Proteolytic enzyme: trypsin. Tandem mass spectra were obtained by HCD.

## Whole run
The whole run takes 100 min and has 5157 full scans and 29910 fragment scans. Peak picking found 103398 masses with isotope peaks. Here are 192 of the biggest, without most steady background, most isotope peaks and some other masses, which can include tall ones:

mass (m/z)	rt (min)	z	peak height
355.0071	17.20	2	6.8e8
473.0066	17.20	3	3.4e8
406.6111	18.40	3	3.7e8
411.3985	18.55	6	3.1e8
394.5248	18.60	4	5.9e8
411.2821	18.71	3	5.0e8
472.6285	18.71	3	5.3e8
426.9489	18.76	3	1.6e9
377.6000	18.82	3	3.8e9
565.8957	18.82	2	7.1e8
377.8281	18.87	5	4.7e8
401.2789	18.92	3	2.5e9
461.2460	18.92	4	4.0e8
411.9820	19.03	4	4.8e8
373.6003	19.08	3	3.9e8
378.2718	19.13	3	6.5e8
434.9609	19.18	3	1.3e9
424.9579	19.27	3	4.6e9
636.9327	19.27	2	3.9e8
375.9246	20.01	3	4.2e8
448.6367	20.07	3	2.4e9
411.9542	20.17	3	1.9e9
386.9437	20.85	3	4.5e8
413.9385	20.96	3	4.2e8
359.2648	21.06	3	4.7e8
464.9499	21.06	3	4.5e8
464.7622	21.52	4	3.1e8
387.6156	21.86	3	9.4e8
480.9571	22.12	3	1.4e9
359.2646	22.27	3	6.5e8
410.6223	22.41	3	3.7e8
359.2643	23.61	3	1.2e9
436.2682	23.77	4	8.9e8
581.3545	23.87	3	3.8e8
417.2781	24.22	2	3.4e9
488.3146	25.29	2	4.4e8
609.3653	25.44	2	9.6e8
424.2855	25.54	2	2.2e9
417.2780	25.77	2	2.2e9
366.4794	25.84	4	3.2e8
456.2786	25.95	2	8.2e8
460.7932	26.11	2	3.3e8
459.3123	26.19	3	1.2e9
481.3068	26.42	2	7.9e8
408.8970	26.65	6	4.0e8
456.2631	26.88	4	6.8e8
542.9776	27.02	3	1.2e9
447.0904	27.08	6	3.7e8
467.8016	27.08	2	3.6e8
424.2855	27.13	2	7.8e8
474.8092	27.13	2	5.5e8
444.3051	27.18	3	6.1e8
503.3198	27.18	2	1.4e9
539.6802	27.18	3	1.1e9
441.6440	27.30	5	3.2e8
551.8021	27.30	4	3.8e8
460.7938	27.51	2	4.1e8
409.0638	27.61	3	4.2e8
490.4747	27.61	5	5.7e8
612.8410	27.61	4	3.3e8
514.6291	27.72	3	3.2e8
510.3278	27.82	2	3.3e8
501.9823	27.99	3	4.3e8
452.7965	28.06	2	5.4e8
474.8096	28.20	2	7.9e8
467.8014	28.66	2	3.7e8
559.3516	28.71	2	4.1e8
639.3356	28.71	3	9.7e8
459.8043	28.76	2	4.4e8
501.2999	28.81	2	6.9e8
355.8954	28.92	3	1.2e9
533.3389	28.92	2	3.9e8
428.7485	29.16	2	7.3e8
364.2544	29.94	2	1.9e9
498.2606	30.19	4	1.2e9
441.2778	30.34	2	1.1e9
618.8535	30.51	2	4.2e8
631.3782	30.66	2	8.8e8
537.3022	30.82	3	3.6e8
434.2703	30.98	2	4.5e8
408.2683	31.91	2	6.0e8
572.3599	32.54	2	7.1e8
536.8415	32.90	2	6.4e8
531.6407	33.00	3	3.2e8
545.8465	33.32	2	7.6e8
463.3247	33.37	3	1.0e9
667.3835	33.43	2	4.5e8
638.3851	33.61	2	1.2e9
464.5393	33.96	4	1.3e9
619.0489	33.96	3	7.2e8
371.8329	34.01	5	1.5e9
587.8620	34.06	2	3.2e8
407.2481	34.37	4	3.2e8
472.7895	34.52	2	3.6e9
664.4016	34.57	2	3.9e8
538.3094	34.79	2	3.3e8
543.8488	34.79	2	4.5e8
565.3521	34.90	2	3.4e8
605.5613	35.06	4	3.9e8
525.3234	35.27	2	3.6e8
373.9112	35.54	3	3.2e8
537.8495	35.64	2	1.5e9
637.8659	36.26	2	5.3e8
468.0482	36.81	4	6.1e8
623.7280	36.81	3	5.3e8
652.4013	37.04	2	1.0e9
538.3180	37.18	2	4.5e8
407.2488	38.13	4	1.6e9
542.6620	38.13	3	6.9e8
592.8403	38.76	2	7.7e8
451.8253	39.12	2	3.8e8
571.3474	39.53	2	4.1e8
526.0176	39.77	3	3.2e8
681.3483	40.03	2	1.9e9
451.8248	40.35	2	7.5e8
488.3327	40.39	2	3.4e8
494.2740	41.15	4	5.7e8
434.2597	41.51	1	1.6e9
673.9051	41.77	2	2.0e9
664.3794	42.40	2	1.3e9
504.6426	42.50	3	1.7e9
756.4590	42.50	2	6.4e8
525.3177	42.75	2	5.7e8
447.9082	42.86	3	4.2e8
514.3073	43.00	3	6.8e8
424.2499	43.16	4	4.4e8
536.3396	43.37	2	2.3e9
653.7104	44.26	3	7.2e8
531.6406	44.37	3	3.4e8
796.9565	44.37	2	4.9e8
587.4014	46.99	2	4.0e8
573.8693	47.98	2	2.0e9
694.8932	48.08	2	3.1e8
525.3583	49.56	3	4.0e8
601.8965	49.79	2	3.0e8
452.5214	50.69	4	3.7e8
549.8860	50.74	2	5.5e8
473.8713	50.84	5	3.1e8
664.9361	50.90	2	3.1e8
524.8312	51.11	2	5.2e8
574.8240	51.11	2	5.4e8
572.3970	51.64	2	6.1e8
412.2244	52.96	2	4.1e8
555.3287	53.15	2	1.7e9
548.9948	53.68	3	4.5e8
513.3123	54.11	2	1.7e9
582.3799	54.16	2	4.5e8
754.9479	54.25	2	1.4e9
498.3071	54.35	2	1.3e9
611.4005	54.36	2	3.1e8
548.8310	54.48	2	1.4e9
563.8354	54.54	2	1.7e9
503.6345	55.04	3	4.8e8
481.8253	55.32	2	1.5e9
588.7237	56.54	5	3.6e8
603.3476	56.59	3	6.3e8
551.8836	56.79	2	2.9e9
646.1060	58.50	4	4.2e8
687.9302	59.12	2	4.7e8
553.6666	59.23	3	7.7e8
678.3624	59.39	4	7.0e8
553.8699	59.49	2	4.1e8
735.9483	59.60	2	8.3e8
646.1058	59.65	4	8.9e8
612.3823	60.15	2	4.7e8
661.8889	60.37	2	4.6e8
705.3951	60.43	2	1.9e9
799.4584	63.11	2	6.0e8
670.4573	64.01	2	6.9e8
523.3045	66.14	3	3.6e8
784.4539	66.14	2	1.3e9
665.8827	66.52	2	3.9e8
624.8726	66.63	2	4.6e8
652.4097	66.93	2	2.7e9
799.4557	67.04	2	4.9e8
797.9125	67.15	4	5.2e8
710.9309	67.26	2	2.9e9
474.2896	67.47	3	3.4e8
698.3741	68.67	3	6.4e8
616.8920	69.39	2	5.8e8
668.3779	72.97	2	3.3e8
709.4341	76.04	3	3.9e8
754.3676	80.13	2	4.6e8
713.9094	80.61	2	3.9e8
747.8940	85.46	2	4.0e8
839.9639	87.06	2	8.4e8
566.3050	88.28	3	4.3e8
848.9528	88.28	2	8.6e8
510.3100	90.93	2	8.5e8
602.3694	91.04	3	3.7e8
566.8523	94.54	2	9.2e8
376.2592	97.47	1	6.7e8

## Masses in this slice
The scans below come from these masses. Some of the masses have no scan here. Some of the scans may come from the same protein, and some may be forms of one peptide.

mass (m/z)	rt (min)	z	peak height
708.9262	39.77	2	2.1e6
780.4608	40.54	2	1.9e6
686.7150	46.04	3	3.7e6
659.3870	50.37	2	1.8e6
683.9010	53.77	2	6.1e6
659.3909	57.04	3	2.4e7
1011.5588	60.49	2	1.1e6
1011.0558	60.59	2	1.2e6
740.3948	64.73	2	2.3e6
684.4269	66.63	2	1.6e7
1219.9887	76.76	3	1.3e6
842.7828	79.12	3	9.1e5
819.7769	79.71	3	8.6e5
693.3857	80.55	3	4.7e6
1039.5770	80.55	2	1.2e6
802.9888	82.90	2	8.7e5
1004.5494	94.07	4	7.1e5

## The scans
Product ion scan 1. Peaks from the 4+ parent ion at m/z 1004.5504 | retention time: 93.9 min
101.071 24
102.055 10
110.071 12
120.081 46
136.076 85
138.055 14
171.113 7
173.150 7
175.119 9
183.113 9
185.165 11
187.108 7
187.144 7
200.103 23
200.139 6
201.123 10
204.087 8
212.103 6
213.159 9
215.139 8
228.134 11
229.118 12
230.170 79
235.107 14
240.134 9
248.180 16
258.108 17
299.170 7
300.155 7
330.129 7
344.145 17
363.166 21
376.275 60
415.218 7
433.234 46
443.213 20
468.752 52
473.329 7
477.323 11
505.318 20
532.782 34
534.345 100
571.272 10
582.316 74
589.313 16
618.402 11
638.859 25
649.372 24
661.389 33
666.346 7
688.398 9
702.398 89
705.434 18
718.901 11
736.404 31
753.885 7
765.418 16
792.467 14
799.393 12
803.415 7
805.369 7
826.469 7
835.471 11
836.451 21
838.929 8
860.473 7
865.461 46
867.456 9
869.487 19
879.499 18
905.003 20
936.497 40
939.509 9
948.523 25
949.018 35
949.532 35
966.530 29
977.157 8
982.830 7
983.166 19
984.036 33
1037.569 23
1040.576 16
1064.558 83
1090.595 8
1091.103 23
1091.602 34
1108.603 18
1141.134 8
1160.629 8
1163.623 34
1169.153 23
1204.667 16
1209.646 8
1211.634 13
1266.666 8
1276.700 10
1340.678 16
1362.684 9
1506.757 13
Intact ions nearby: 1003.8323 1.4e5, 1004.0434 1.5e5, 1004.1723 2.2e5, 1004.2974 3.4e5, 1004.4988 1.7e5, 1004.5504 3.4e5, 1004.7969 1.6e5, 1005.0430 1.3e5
Matched peaks: 101.071 [imm. Q] | 102.055 [imm. E] | 136.076 [imm. Y] | 171.113 [internal-GI] | 183.113 [internal-VT-H2O] | 185.165 [internal-VI-CO] | 187.108 [internal-VS] | 187.144 [internal-TL-CO] | 200.103 [internal-AQ] | 200.139 [internal-QV-CO] | 201.123 [internal-VT] | 213.159 [internal-VI] | 215.139 [internal-TL] | 228.134 [internal-QV] | 229.118 [internal-ID] | 230.170 [intact tag] | 235.107 [internal-YA] | 299.170 [internal-AQV] | 330.129 [internal-DDV] | 344.145 [internal-IDD] | 363.166 [internal-YAQ] | 376.275 [y1] | 443.213 [internal-VIDD] | 477.323 [y2] | 534.345 [y3] | 589.313 [b4] | 649.372 [y4] | 661.389 [y8++] | 702.398 [b5] | 718.901 [y9++] | 736.404 [y5] | 835.471 [y6] | 860.473 [y12-H2O++] | 865.461 [b6] | 869.487 [y12++] | 905.003 [y13++] | 936.497 [b7] | 939.509 [y14-H2O++] | 948.523 [y14++] | 949.018 [y14++ isotope] | 984.036 [y15++] | 1040.576 [y16++] | 1064.558 [b8] | 1091.103 [y17++] | 1091.602 [y17++ isotope] | 1160.629 [y19-NH3++] | 1163.623 [b9] | 1169.153 [y19++] | 1204.667 [y20++] | 1276.700 [b10] | 1506.757 [b12]
Sequences that fit:
- [+229.1629]-SNTGIYAQVIDDVAGVTLASASTLDK[+229.1629]EVSN[+0.9840]GTK[+229.1629] via the M+2 peak: fairly high, 90%

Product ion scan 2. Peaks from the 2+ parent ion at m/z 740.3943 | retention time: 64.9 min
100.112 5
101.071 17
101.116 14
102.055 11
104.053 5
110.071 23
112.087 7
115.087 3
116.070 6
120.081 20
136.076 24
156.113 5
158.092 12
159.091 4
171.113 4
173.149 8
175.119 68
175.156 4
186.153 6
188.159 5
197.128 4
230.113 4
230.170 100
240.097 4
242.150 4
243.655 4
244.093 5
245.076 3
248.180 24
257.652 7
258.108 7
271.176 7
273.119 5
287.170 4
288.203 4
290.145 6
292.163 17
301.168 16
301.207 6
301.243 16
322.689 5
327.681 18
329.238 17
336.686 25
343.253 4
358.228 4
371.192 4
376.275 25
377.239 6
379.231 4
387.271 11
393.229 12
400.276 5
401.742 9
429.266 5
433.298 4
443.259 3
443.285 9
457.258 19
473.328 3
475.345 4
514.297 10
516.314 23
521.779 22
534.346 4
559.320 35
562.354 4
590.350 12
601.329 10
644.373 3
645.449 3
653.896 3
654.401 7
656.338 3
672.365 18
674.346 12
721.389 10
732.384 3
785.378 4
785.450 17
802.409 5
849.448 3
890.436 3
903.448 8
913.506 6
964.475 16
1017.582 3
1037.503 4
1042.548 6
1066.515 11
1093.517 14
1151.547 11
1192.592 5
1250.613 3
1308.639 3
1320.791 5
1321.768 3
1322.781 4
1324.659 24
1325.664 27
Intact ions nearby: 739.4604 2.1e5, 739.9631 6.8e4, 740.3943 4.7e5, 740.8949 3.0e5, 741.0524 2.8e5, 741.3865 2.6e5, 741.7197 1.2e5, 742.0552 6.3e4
Matched peaks: 101.071 [imm. Q] | 102.055 [imm. E] | 104.053 [imm. M] | 112.087 [imm. R-NH3] | 120.081 [imm. F] | 158.092 [y1-NH3] | 175.119 [y1] | 230.170 [intact tag] | 271.176 [y2-NH3] | 288.203 [y2] | 301.243 [a1] | 329.238 [b1] | 387.271 [y3] | 443.285 [b2] | 516.314 [y4] | 562.354 [a3] | 590.350 [b3] | 721.389 [b4] | 849.448 [b5] | 890.436 [y7] | 964.475 [b6] | 1037.503 [y8] | 1093.517 [b7] | 1151.547 [y9] | 1192.592 [b8]
Sequences that fit:
- [+229.1629]-VNFMQDEVLR: high, 99%

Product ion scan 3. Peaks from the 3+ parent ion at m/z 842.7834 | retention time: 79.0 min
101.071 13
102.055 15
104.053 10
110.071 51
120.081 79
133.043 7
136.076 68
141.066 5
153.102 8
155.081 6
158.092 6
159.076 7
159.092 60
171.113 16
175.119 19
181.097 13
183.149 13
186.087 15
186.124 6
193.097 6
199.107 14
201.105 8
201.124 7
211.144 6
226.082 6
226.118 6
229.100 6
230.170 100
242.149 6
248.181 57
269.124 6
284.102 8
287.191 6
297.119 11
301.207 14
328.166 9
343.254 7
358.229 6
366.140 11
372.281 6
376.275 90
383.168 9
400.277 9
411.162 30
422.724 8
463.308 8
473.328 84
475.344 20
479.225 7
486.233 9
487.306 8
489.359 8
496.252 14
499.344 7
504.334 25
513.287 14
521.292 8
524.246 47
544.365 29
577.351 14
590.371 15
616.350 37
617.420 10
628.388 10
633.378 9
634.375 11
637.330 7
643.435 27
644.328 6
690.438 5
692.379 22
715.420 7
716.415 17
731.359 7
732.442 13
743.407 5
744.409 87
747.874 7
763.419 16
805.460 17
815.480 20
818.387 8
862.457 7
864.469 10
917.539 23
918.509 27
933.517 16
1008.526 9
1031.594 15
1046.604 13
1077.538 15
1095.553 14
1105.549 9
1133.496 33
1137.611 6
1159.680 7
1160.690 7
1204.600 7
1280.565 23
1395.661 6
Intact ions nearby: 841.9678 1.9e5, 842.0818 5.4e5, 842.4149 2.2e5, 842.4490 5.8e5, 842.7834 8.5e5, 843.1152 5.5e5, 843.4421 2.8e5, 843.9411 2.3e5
Matched peaks: 102.055 [imm. E] | 104.053 [imm. M] | 136.076 [imm. Y] | 230.170 [intact tag] | 287.191 [b1] | 372.281 [a2] | 376.275 [y1] | 400.277 [b2] | 475.344 [y2] | 499.344 [b3] | 590.371 [y3] | 628.388 [b4] | 715.420 [b5] | 862.457 [b6] | 917.539 [y6] | 1077.538 [a9] | 1105.549 [b9] | 1137.611 [y8] | 1204.600 [b10]
Sequences that fit:
- [+229.1629]-GLVESM[+15.9949]AN[+0.9840]GVLAGYPMVDVK[+229.1629] via the M+1 peak: medium, 80%

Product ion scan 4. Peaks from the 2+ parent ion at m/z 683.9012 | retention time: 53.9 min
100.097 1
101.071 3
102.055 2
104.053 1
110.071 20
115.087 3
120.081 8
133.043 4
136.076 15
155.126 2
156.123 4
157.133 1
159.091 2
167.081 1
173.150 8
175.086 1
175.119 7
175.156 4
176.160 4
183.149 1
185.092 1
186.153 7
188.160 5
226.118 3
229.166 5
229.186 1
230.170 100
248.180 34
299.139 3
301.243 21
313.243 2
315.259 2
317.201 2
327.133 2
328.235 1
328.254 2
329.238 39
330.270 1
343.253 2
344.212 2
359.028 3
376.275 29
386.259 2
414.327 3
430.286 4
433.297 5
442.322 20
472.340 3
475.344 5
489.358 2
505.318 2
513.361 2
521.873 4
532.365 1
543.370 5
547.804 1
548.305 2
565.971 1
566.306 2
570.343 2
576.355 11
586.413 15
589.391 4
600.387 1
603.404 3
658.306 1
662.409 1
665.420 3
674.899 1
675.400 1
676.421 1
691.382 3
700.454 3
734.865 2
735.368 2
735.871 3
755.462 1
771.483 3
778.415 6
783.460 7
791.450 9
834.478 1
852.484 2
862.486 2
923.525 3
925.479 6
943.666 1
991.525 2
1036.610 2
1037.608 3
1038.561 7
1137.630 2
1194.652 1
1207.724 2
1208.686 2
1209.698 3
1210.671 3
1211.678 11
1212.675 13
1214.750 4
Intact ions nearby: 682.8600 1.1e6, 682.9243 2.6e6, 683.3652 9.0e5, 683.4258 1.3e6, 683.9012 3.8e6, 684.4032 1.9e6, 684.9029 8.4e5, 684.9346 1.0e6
Matched peaks: 102.055 [imm. E] | 120.081 [imm. F] | 230.170 [intact tag] | 301.243 [a1] | 329.238 [b1] | 376.275 [y1] | 414.327 [a2] | 442.322 [b2] | 505.318 [y2] | 576.355 [y3] | 589.391 [b3] | 674.899 [precursor-H2O++] | 675.400 [precursor-H2O++ isotope] | 676.421 [b4] | 691.382 [y4] | 778.415 [y5] | 791.450 [b5] | 862.486 [b6] | 925.479 [y6] | 991.525 [b7] | 1038.561 [y7]
Sequences that fit:
- [+229.1629]-VIFSDAEK[+229.1629]: high, 99%

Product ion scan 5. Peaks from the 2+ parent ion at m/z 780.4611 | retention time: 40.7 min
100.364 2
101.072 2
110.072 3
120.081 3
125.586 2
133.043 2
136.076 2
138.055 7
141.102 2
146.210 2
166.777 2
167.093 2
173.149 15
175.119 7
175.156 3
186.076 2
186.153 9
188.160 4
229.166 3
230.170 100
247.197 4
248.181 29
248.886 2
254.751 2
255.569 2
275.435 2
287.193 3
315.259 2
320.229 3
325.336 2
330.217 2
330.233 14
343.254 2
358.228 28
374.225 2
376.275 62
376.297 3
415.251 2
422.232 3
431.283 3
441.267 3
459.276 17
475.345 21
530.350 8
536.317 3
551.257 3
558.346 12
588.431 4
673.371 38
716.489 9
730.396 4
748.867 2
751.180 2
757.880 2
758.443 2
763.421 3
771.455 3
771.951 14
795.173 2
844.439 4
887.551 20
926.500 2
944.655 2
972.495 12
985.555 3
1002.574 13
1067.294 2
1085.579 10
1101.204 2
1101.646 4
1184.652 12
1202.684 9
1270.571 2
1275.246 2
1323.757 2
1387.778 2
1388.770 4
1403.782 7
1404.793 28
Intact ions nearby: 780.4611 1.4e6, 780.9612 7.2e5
Matched peaks: 101.072 [imm. Q] | 230.170 [intact tag] | 330.233 [a1] | 358.228 [b1] | 376.275 [y1] | 431.283 [a2] | 441.267 [b2-H2O] | 459.276 [b2] | 475.345 [y2] | 530.350 [a3] | 558.346 [b3] | 588.431 [y3] | 673.371 [b4] | 716.489 [y4] | 730.396 [b5] | 771.455 [precursor-H2O++] | 771.951 [precursor-NH3++] | 844.439 [b6] | 887.551 [y6] | 972.495 [b7] | 985.555 [y7-NH3] | 1002.574 [y7] | 1085.579 [b8] | 1101.646 [y8] | 1184.652 [b9] | 1202.684 [y9]
Sequences that fit:
- [+229.1629]-QTVDGNQLVK[+229.1629]: high, 99%

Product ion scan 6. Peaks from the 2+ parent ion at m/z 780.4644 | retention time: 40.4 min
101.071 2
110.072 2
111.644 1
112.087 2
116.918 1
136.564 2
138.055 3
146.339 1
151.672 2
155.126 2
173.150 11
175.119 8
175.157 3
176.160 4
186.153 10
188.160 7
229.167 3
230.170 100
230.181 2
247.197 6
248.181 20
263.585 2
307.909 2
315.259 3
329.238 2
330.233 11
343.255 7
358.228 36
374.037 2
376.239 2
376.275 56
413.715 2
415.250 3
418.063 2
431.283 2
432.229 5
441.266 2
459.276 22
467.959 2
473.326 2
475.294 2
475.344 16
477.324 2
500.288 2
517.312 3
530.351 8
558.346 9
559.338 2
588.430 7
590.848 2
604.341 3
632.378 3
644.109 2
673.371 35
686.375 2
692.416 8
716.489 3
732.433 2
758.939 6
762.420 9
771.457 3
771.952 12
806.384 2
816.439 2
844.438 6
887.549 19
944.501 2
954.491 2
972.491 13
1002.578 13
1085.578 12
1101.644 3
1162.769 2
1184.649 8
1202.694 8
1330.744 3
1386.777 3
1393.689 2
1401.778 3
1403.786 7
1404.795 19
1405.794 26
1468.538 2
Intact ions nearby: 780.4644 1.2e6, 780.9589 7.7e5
Same precursor as scan 5 and at about the same time. Recurring here: scan 5's y1, y2, y3, y4, y6, y7, y8 and y9.
Matched peaks: 101.071 [imm. Q] | 230.170 [intact tag] | 330.233 [a1] | 358.228 [b1] | 376.275 [y1] | 431.283 [a2] | 441.266 [b2-H2O] | 459.276 [b2] | 475.344 [y2] | 530.351 [a3] | 558.346 [b3] | 588.430 [y3] | 673.371 [b4] | 716.489 [y4] | 771.457 [precursor-H2O++] | 771.952 [precursor-NH3++] | 816.439 [a6] | 844.438 [b6] | 887.549 [y6] | 944.501 [a7] | 954.491 [b7-H2O] | 972.491 [b7] | 1002.578 [y7] | 1085.578 [b8] | 1101.644 [y8] | 1184.649 [b9] | 1202.694 [y9]
Sequences that fit:
- [+229.1629]-QTVDGNQLVK[+229.1629]: high, 99%

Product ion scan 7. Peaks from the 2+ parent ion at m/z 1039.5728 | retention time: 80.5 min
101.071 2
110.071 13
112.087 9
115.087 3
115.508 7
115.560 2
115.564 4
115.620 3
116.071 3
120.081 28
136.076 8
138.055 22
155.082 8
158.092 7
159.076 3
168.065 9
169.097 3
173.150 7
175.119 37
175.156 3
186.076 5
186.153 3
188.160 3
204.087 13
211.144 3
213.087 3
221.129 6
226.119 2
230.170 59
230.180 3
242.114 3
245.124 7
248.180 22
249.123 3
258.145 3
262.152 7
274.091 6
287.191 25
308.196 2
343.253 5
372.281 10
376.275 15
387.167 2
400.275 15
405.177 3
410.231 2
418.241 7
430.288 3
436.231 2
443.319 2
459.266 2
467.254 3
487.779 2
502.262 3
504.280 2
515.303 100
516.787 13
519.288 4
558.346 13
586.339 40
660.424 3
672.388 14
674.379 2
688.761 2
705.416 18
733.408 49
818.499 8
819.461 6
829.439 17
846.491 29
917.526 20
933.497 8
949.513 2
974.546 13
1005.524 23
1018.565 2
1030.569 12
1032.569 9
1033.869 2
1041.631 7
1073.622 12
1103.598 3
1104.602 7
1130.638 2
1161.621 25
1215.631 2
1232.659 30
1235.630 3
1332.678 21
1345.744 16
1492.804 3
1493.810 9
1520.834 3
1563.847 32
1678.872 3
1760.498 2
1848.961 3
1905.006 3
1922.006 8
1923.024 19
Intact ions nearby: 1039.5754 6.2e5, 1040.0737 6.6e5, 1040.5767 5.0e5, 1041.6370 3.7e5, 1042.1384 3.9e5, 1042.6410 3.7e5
Matched peaks: 112.087 [imm. R-NH3] | 120.081 [imm. F] | 158.092 [y1-NH3] | 159.076 [internal-GT] | 175.119 [y1] | 230.170 [intact tag] | 245.124 [y2-NH3] | 258.145 [internal-VGT] | 262.152 [y2] | 287.191 [b1] | 372.281 [a2] | 400.275 [b2] | 418.241 [y4] | 502.262 [y5-NH3] | 515.303 [b3] | 519.288 [y5] | 558.346 [a4] | 586.339 [b4] | 705.416 [a5] | 733.408 [b5] | 818.499 [a6] | 846.491 [b6] | 917.526 [b7] | 974.546 [b8] | 1005.524 [y11] | 1030.569 [precursor-H2O++] | 1073.622 [b9] | 1104.602 [y12] | 1130.638 [b10] | 1161.621 [y13] | 1215.631 [y14-NH3] | 1232.659 [y14] | 1492.804 [y16] | 1563.847 [y17] | 1678.872 [y18]
Sequences that fit:
- [+229.1629]-GLDAFIAGVGTGGTITGVSR: fairly high, 85%
- [+229.1629]-GLDAFIAGVGTGTGITGVSR: very low, 10%
The peaks leave doubt about the order of one residue pair.

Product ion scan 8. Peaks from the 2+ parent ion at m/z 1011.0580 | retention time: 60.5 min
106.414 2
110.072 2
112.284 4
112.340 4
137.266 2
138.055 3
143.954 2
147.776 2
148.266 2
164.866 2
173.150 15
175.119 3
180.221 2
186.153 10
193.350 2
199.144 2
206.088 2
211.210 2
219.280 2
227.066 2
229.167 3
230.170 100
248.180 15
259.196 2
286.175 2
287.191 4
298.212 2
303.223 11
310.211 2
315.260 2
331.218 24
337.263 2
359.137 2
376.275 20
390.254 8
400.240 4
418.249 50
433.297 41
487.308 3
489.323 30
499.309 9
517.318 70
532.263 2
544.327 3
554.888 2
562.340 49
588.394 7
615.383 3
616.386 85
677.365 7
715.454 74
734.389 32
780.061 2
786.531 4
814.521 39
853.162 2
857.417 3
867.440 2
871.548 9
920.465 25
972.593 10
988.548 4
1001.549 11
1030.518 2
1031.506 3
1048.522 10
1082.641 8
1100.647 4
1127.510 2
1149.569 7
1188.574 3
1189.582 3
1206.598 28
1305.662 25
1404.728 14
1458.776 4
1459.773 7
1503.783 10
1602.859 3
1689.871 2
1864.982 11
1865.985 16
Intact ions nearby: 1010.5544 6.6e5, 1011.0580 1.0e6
Matched peaks: 199.144 [internal-VV] | 230.170 [intact tag] | 286.175 [internal-SVV] | 298.212 [internal-VVV] | 303.223 [a1] | 331.218 [b1] | 359.137 [internal-WGD] | 376.275 [y1] | 390.254 [a2] | 400.240 [b2-H2O] | 418.249 [b2] | 433.297 [y2] | 489.323 [a3] | 499.309 [b3-H2O] | 517.318 [b3] | 544.327 [y3-H2O] | 562.340 [y3] | 588.394 [a4] | 616.386 [b4] | 677.365 [y4] | 715.454 [b5] | 734.389 [y5] | 786.531 [a6] | 814.521 [b6] | 871.548 [b7] | 920.465 [y6] | 972.593 [b8] | 1001.549 [precursor-H2O++] | 1030.518 [y7-H2O] | 1031.506 [y7-NH3] | 1048.522 [y7] | 1082.641 [b9-H2O] | 1100.647 [b9] | 1149.569 [y8] | 1188.574 [y9-H2O] | 1189.582 [y9-H2O isotope] | 1206.598 [y9] | 1305.662 [y10] | 1404.728 [y11] | 1458.776 [b12] | 1459.773 [b12 isotope] | 1503.783 [y12] | 1602.859 [y13]
Sequences that fit:
- [+229.1629]-TSVVVVGTQWGDEGK[+229.1629] via the M+1 peak: high, 99%

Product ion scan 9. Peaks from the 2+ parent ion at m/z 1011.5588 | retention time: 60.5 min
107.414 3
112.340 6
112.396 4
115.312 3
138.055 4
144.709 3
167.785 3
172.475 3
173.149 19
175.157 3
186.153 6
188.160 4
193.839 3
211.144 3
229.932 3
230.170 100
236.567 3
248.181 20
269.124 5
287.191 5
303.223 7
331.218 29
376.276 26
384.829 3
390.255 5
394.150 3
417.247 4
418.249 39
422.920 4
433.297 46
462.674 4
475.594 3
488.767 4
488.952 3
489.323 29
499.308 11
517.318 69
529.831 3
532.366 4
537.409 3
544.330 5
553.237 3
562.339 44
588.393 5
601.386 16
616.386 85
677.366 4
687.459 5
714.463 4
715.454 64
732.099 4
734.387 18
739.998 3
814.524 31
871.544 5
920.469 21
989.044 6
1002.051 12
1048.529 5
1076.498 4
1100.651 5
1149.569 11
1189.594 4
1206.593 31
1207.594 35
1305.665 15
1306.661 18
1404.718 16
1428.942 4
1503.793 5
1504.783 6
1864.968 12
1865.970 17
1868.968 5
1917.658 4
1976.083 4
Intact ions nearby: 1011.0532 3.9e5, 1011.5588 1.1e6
Matched peaks: 230.170 [intact tag] | 303.223 [a1] | 331.218 [b1] | 376.276 [y1] | 390.255 [a2] | 418.249 [b2] | 433.297 [y2] | 489.323 [a3] | 499.308 [b3-H2O] | 517.318 [b3] | 544.330 [y3-H2O] | 562.339 [y3] | 588.393 [a4] | 616.386 [b4] | 677.366 [y4] | 687.459 [a5] | 715.454 [b5] | 734.387 [y5] | 814.524 [b6] | 871.544 [b7] | 920.469 [y6] | 1002.051 [precursor-NH3++] | 1048.529 [y7] | 1100.651 [b9] | 1149.569 [y8] | 1206.593 [y9] | 1207.594 [y9 isotope] | 1305.665 [y10] | 1306.661 [y10 isotope] | 1503.793 [y12]
Sequences that fit:
- [+229.1629]-TSVVVVGTQWGDEGK[+229.1629] via the M+2 peak: high, 99%

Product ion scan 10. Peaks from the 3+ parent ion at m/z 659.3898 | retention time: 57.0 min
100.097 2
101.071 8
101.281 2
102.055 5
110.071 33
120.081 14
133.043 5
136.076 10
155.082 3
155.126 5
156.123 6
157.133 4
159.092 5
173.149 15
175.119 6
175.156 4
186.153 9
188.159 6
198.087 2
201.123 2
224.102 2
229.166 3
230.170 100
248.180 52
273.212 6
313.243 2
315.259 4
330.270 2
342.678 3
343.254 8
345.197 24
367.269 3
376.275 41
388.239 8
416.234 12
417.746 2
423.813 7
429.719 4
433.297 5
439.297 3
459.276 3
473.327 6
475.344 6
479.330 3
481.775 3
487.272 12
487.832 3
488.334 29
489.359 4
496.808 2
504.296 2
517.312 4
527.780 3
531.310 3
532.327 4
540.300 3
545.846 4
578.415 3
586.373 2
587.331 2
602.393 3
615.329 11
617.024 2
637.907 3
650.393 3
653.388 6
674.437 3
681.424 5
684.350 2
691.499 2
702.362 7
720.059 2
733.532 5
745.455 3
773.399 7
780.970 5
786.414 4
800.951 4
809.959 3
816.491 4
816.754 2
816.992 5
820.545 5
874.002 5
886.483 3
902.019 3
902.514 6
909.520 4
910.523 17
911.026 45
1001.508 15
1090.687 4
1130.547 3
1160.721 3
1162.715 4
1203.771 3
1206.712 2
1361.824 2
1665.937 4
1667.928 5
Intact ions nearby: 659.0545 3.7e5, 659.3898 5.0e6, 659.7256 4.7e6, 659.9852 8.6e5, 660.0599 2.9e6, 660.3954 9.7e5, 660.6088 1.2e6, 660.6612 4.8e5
Matched peaks: 101.071 [imm. Q] | 102.055 [imm. E] | 230.170 [intact tag] | 345.197 [b1] | 367.269 [y2++] | 376.275 [y1] | 388.239 [a2] | 416.234 [b2] | 423.813 [y3++] | 459.276 [a3] | 479.330 [y4-H2O++] | 487.272 [b3] | 488.334 [y4++] | 545.846 [y5++] | 587.331 [a4] | 602.393 [y6++] | 615.329 [b4] | 637.907 [y7++] | 653.388 [precursor-H2O+++] | 681.424 [y8++] | 684.350 [b5-H2O] | 702.362 [b5] | 733.532 [y2] | 745.455 [y9++] | 773.399 [b6] | 780.970 [y10++] | 800.951 [b11++] | 816.491 [y11++] | 816.992 [y11++ isotope] | 886.483 [b7] | 1001.508 [b8] | 1090.687 [y5] | 1130.547 [b9] | 1203.771 [y6]
Sequences that fit:
- [+229.1629]-DAAQSALDELK[+229.1629]K[+229.1629]: high, 99%

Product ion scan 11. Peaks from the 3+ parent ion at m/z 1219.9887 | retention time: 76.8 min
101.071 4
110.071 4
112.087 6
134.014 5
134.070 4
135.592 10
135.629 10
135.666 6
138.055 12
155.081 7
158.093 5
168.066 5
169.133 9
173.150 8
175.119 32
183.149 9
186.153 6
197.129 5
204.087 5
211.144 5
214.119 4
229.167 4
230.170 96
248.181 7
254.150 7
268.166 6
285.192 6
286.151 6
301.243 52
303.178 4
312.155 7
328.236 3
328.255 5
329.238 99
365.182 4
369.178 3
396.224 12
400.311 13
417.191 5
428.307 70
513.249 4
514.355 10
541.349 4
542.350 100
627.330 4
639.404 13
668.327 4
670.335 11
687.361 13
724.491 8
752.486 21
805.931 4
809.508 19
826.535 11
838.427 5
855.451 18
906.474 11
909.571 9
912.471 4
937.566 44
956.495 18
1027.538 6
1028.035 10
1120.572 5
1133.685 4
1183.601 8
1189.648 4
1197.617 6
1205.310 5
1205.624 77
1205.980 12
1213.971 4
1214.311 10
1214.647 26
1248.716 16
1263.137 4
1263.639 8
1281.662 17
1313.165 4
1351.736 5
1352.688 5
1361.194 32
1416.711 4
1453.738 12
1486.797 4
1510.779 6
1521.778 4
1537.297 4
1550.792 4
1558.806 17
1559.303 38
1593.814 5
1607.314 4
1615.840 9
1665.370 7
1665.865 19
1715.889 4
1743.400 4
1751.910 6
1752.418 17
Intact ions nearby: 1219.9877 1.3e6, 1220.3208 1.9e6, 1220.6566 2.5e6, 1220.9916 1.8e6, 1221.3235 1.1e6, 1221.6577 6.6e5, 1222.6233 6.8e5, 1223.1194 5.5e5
Matched peaks: 101.071 [imm. Q] | 112.087 [imm. R-NH3] | 155.081 [internal-PG] | 158.093 [y1-NH3] | 169.133 [internal-PV-CO] | 175.119 [y1] | 183.149 [internal-PL-CO] | 197.129 [internal-PV] | 211.144 [internal-PL] | 214.119 [internal-VN] | 230.170 [intact tag] | 254.150 [internal-PGV] | 268.166 [internal-PLG] | 286.151 [y2-NH3] | 301.243 [a1] | 303.178 [y2] | 312.155 [internal-PVD] | 329.238 [b1] | 369.178 [internal-PVDG] | 396.224 [internal-PLGQ] | 400.311 [a2] | 417.191 [y3-NH3] | 428.307 [b2] | 513.249 [internal-PGVMQ] | 514.355 [a3] | 542.350 [b3] | 639.404 [b4] | 670.335 [y6-NH3] | 687.361 [y6] | 724.491 [a5] | 752.486 [b5] | 809.508 [b6] | 838.427 [y8-NH3] | 855.451 [y8] | 906.474 [y17++] | 909.571 [a7] | 937.566 [b7] | 956.495 [y9] | 1027.538 [y19++] | 1028.035 [y19++ isotope] | 1120.572 [y21++] | 1133.685 [b9] | 1205.624 [y23++] | 1214.311 [precursor-NH3+++] | 1214.647 [precursor-NH3+++ isotope] | 1248.716 [b10] | 1263.137 [y24++] | 1263.639 [y24++ isotope] | 1281.662 [y12] | 1351.736 [b24++] | 1352.688 [y26-NH3++] | 1361.194 [y26++] | 1416.711 [y27-NH3++] | 1453.738 [y28++] | 1521.778 [y14-NH3] | 1558.806 [y30++] | 1559.303 [y30++ isotope] | 1607.314 [y31-NH3++] | 1615.840 [y31++] | 1665.370 [y32++] | 1665.865 [y32++ isotope]
Sequences that fit:
- [+229.1629]-VVNPLGQPVDGLGEIETTATRPVETPAPGVMQR: high, 99%

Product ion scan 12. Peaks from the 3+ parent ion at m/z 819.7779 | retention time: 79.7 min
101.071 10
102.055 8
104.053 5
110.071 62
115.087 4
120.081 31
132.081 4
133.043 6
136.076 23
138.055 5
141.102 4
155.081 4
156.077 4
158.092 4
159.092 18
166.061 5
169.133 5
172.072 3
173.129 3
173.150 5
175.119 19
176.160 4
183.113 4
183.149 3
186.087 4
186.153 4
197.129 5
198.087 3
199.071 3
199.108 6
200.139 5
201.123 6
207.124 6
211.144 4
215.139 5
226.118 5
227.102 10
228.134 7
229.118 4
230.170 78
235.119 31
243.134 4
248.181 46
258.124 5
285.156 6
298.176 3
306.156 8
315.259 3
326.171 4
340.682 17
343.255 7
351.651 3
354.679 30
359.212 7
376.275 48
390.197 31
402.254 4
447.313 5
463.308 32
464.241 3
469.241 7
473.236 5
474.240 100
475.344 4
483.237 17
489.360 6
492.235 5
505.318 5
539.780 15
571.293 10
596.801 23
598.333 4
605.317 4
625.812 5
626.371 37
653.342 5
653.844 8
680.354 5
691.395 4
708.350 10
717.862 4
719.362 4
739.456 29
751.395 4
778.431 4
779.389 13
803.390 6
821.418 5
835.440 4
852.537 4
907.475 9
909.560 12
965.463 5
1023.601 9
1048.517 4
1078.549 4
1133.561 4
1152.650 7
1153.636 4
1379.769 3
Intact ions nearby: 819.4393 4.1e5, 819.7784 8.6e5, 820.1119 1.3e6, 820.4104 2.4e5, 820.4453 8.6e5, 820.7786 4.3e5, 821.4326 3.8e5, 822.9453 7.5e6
Matched peaks: 102.055 [imm. E] | 110.071 [imm. H] | 136.076 [imm. Y] | 159.092 [imm. W] | 172.072 [internal-NG] | 200.139 [internal-LN-CO] | 207.124 [internal-PH-CO] | 215.139 [internal-LE-CO] | 228.134 [internal-LN] | 230.170 [intact tag] | 235.119 [internal-PH] | 243.134 [internal-LE] | 258.124 [internal-AW] | 285.156 [internal-NGI] | 306.156 [internal-PHA] | 354.679 [b4++] | 359.212 [b1] | 376.275 [y1] | 390.197 [b5++] | 463.308 [y2] | 474.240 [b2] | 483.237 [b6++] | 492.235 [internal-PHAW] | 539.780 [b7++] | 571.293 [b3] | 596.801 [b8++] | 605.317 [internal-PHAWL] | 626.371 [y3] | 653.342 [b9++] | 653.844 [b9++ isotope] | 680.354 [a4] | 708.350 [b4] | 717.862 [b10++] | 719.362 [internal-PHAWLN] | 739.456 [y4] | 751.395 [a5] | 779.389 [b5] | 803.390 [b12++] | 852.537 [y5] | 907.475 [b14-H2O++] | 909.560 [y6] | 965.463 [b6] | 1023.601 [y7] | 1078.549 [b7] | 1152.650 [y8] | 1379.769 [y10]
Sequences that fit:
- [+229.1629]-EDPHAWLNLENGIIYSK[+229.1629]: high, 99%

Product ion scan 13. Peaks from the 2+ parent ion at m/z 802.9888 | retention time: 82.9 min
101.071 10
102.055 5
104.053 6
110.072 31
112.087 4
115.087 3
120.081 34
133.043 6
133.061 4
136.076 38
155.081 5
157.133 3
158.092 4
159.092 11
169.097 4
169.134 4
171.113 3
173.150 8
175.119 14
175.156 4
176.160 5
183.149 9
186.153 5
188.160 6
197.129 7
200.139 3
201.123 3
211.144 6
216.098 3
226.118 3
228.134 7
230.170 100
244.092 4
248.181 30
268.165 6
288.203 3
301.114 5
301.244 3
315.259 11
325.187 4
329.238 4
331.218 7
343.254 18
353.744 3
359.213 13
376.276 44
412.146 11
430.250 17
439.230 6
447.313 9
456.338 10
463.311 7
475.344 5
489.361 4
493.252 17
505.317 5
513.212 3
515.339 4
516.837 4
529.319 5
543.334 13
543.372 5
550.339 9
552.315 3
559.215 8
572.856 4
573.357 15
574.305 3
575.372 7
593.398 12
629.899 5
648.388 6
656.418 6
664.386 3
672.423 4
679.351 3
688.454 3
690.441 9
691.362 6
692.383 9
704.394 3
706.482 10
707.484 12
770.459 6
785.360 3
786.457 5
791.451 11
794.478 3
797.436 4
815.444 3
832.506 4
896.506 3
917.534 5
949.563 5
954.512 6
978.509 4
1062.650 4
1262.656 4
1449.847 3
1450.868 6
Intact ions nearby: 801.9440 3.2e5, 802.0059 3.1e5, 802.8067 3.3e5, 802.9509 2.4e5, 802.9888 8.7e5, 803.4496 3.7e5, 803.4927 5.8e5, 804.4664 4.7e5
Matched peaks: 101.071 [imm. Q] | 102.055 [imm. E] | 120.081 [imm. F] | 230.170 [intact tag] | 331.218 [a1] | 359.213 [b1] | 376.276 [y1] | 430.250 [b2] | 447.313 [y2] | 515.339 [a3] | 543.334 [b3] | 575.372 [y3] | 656.418 [b4] | 688.454 [y4] | 770.459 [b5] | 794.478 [precursor-NH3++] | 917.534 [b6] | 949.563 [y6] | 1062.650 [y7]
Sequences that fit:
- [+229.1629]-EAILNFLQAK[+229.1629]: high, 99%

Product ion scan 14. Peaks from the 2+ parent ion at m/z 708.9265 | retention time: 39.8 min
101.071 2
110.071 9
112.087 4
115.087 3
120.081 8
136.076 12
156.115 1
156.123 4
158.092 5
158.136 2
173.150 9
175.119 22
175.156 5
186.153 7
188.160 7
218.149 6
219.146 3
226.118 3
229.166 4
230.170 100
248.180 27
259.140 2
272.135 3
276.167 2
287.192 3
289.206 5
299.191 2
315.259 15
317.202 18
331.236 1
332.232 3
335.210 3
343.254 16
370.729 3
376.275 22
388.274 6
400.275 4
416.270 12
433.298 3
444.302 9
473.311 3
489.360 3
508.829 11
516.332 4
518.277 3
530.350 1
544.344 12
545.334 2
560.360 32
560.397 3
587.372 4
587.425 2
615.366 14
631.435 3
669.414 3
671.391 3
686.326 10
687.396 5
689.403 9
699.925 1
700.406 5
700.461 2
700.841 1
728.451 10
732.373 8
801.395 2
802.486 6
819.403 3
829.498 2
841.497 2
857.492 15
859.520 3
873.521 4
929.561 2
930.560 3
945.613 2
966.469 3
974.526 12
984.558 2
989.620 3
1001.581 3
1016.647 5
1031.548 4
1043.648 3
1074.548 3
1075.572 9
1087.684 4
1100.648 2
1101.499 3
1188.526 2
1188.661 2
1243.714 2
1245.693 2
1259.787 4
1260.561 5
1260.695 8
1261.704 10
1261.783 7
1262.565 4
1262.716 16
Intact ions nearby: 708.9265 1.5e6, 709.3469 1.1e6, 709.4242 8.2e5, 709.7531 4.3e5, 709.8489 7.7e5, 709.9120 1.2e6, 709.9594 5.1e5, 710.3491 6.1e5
Matched peaks: 101.071 [imm. Q] | 230.170 [intact tag] | 289.206 [a1] | 317.202 [b1] | 376.275 [y1] | 388.274 [a2] | 416.270 [b2] | 516.332 [a3] | 560.360 [y3] | 587.372 [a4] | 615.366 [b4] | 671.391 [y4-H2O] | 689.403 [y4] | 699.925 [precursor-H2O++] | 700.406 [precursor-NH3++] | 728.451 [b5] | 802.486 [y5] | 829.498 [a6] | 857.492 [b6] | 873.521 [y6] | 984.558 [y7-NH3] | 1001.581 [y7] | 1100.648 [y8]
Sequences that fit:
- [+229.1629]-SVQAIEPSK[+229.1629]: high, 99%

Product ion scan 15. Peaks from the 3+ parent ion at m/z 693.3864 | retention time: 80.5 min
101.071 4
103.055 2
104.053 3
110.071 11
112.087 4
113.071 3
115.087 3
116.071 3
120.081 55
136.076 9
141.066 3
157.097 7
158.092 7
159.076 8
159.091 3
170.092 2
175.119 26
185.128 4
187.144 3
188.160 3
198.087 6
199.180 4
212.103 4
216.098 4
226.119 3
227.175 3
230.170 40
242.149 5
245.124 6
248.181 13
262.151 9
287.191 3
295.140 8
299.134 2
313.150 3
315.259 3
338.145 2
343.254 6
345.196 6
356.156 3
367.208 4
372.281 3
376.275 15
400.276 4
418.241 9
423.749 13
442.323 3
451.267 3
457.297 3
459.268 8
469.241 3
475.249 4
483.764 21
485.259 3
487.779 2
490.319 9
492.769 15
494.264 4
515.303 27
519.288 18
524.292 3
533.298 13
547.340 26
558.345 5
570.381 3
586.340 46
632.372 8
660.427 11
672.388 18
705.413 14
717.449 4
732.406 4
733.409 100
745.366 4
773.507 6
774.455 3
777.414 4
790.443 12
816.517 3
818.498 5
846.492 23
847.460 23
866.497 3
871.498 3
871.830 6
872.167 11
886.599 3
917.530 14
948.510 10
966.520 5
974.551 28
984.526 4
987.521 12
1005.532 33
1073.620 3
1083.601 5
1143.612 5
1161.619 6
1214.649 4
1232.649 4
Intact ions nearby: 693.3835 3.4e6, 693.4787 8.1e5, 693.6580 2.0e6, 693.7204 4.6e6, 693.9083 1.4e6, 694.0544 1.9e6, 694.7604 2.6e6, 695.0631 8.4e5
Same neutral mass as scan 7, at another charge and at about the same time. Shared peaks include that scan's b9, y1, y2, y4, y5, y11, y13 and y14.
Matched peaks: 112.087 [imm. R-NH3] | 120.081 [imm. F] | 141.066 [internal-GT-H2O] | 157.097 [internal-GV] | 158.092 [y1-NH3] | 159.076 [internal-GT] | 175.119 [y1] | 185.128 [internal-IA] | 198.087 [internal-GTG-H2O] | 216.098 [internal-GTG] | 230.170 [intact tag] | 242.149 [internal-IAG] | 245.124 [y2-NH3] | 262.151 [y2] | 287.191 [b1] | 372.281 [a2] | 400.276 [b2] | 418.241 [y4] | 494.264 [y11-H2O++] | 515.303 [b3] | 519.288 [y5] | 558.345 [a4] | 586.340 [b4] | 632.372 [y6] | 705.413 [a5] | 733.409 [b5] | 790.443 [y8] | 818.498 [a6] | 846.492 [b6] | 847.460 [y9] | 917.530 [b7] | 948.510 [y10] | 974.551 [b8] | 987.521 [y11-H2O] | 1005.532 [y11] | 1073.620 [b9] | 1143.612 [y13-H2O] | 1161.619 [y13] | 1214.649 [y14-H2O] | 1232.649 [y14]
Sequences that fit:
- [+229.1629]-GLDAFIAGVGTGGTITGVSR: fairly high, 85%
- [+229.1629]-GLDAFIAGVGTGTGITGVSR: very low, 15%
The peaks leave doubt about the order of one residue pair.

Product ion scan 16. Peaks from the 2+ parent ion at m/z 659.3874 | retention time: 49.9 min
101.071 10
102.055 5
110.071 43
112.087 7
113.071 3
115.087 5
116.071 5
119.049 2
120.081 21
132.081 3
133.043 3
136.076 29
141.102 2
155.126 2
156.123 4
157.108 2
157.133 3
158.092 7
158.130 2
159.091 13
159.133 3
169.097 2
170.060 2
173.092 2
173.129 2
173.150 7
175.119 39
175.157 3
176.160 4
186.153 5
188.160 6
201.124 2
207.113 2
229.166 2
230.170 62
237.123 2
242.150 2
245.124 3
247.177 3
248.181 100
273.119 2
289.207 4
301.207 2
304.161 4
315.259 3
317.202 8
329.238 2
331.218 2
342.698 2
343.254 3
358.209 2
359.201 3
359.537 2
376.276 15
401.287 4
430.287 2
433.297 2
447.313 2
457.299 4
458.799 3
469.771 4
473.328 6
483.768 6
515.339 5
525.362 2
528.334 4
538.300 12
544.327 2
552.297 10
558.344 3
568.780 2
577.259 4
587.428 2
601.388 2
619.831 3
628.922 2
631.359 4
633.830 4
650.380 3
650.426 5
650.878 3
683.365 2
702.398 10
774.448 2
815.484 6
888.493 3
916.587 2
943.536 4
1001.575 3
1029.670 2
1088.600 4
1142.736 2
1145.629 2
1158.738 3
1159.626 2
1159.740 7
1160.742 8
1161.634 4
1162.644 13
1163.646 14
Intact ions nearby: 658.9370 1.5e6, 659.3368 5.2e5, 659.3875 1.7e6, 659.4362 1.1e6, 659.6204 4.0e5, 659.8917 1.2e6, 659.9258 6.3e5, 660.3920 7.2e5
Matched peaks: 101.071 [imm. Q] | 112.087 [imm. R-NH3] | 157.108 [y1-H2O] | 158.092 [y1-NH3] | 175.119 [y1] | 230.170 [intact tag] | 245.124 [y2-NH3] | 289.207 [a1] | 317.202 [b1] | 358.209 [y3-NH3] | 430.287 [b2] | 544.327 [b3] | 631.359 [b4] | 650.380 [precursor-H2O++] | 650.878 [precursor-NH3++] | 702.398 [b5] | 774.448 [y7] | 815.484 [b6] | 888.493 [y8] | 943.536 [b7] | 1001.575 [y9]
Sequences that fit:
- [+229.1629]-SINSALQLSR: high, 99%

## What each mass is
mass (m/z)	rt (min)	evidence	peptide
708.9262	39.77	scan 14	[+229.1629]-SVQAIEPSK[+229.1629]
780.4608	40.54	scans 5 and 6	[+229.1629]-QTVDGNQLVK[+229.1629]
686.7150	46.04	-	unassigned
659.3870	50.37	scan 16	[+229.1629]-SINSALQLSR
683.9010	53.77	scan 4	[+229.1629]-VIFSDAEK[+229.1629]
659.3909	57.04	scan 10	[+229.1629]-DAAQSALDELK[+229.1629]K[+229.1629]
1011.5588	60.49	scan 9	[+229.1629]-TSVVVVGTQWGDEGK[+229.1629] via the M+2 peak
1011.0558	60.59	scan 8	[+229.1629]-TSVVVVGTQWGDEGK[+229.1629] via the M+1 peak
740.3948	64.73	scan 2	[+229.1629]-VNFMQDEVLR
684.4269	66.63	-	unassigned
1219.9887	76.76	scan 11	[+229.1629]-VVNPLGQPVDGLGEIETTATRPVETPAPGVMQR
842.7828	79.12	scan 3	[+229.1629]-GLVESM[+15.9949]AN[+0.9840]GVLAGYPMVDVK[+229.1629] via the M+1 peak (uncertain)
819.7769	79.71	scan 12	[+229.1629]-EDPHAWLNLENGIIYSK[+229.1629]
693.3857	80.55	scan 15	[+229.1629]-GLDAFIAGVGTGGTITGVSR
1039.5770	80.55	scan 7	[+229.1629]-GLDAFIAGVGTGGTITGVSR
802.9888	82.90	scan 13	[+229.1629]-EAILNFLQAK[+229.1629]
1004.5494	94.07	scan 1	[+229.1629]-SNTGIYAQVIDDVAGVTLASASTLDK[+229.1629]EVSN[+0.9840]GTK[+229.1629] via the M+2 peak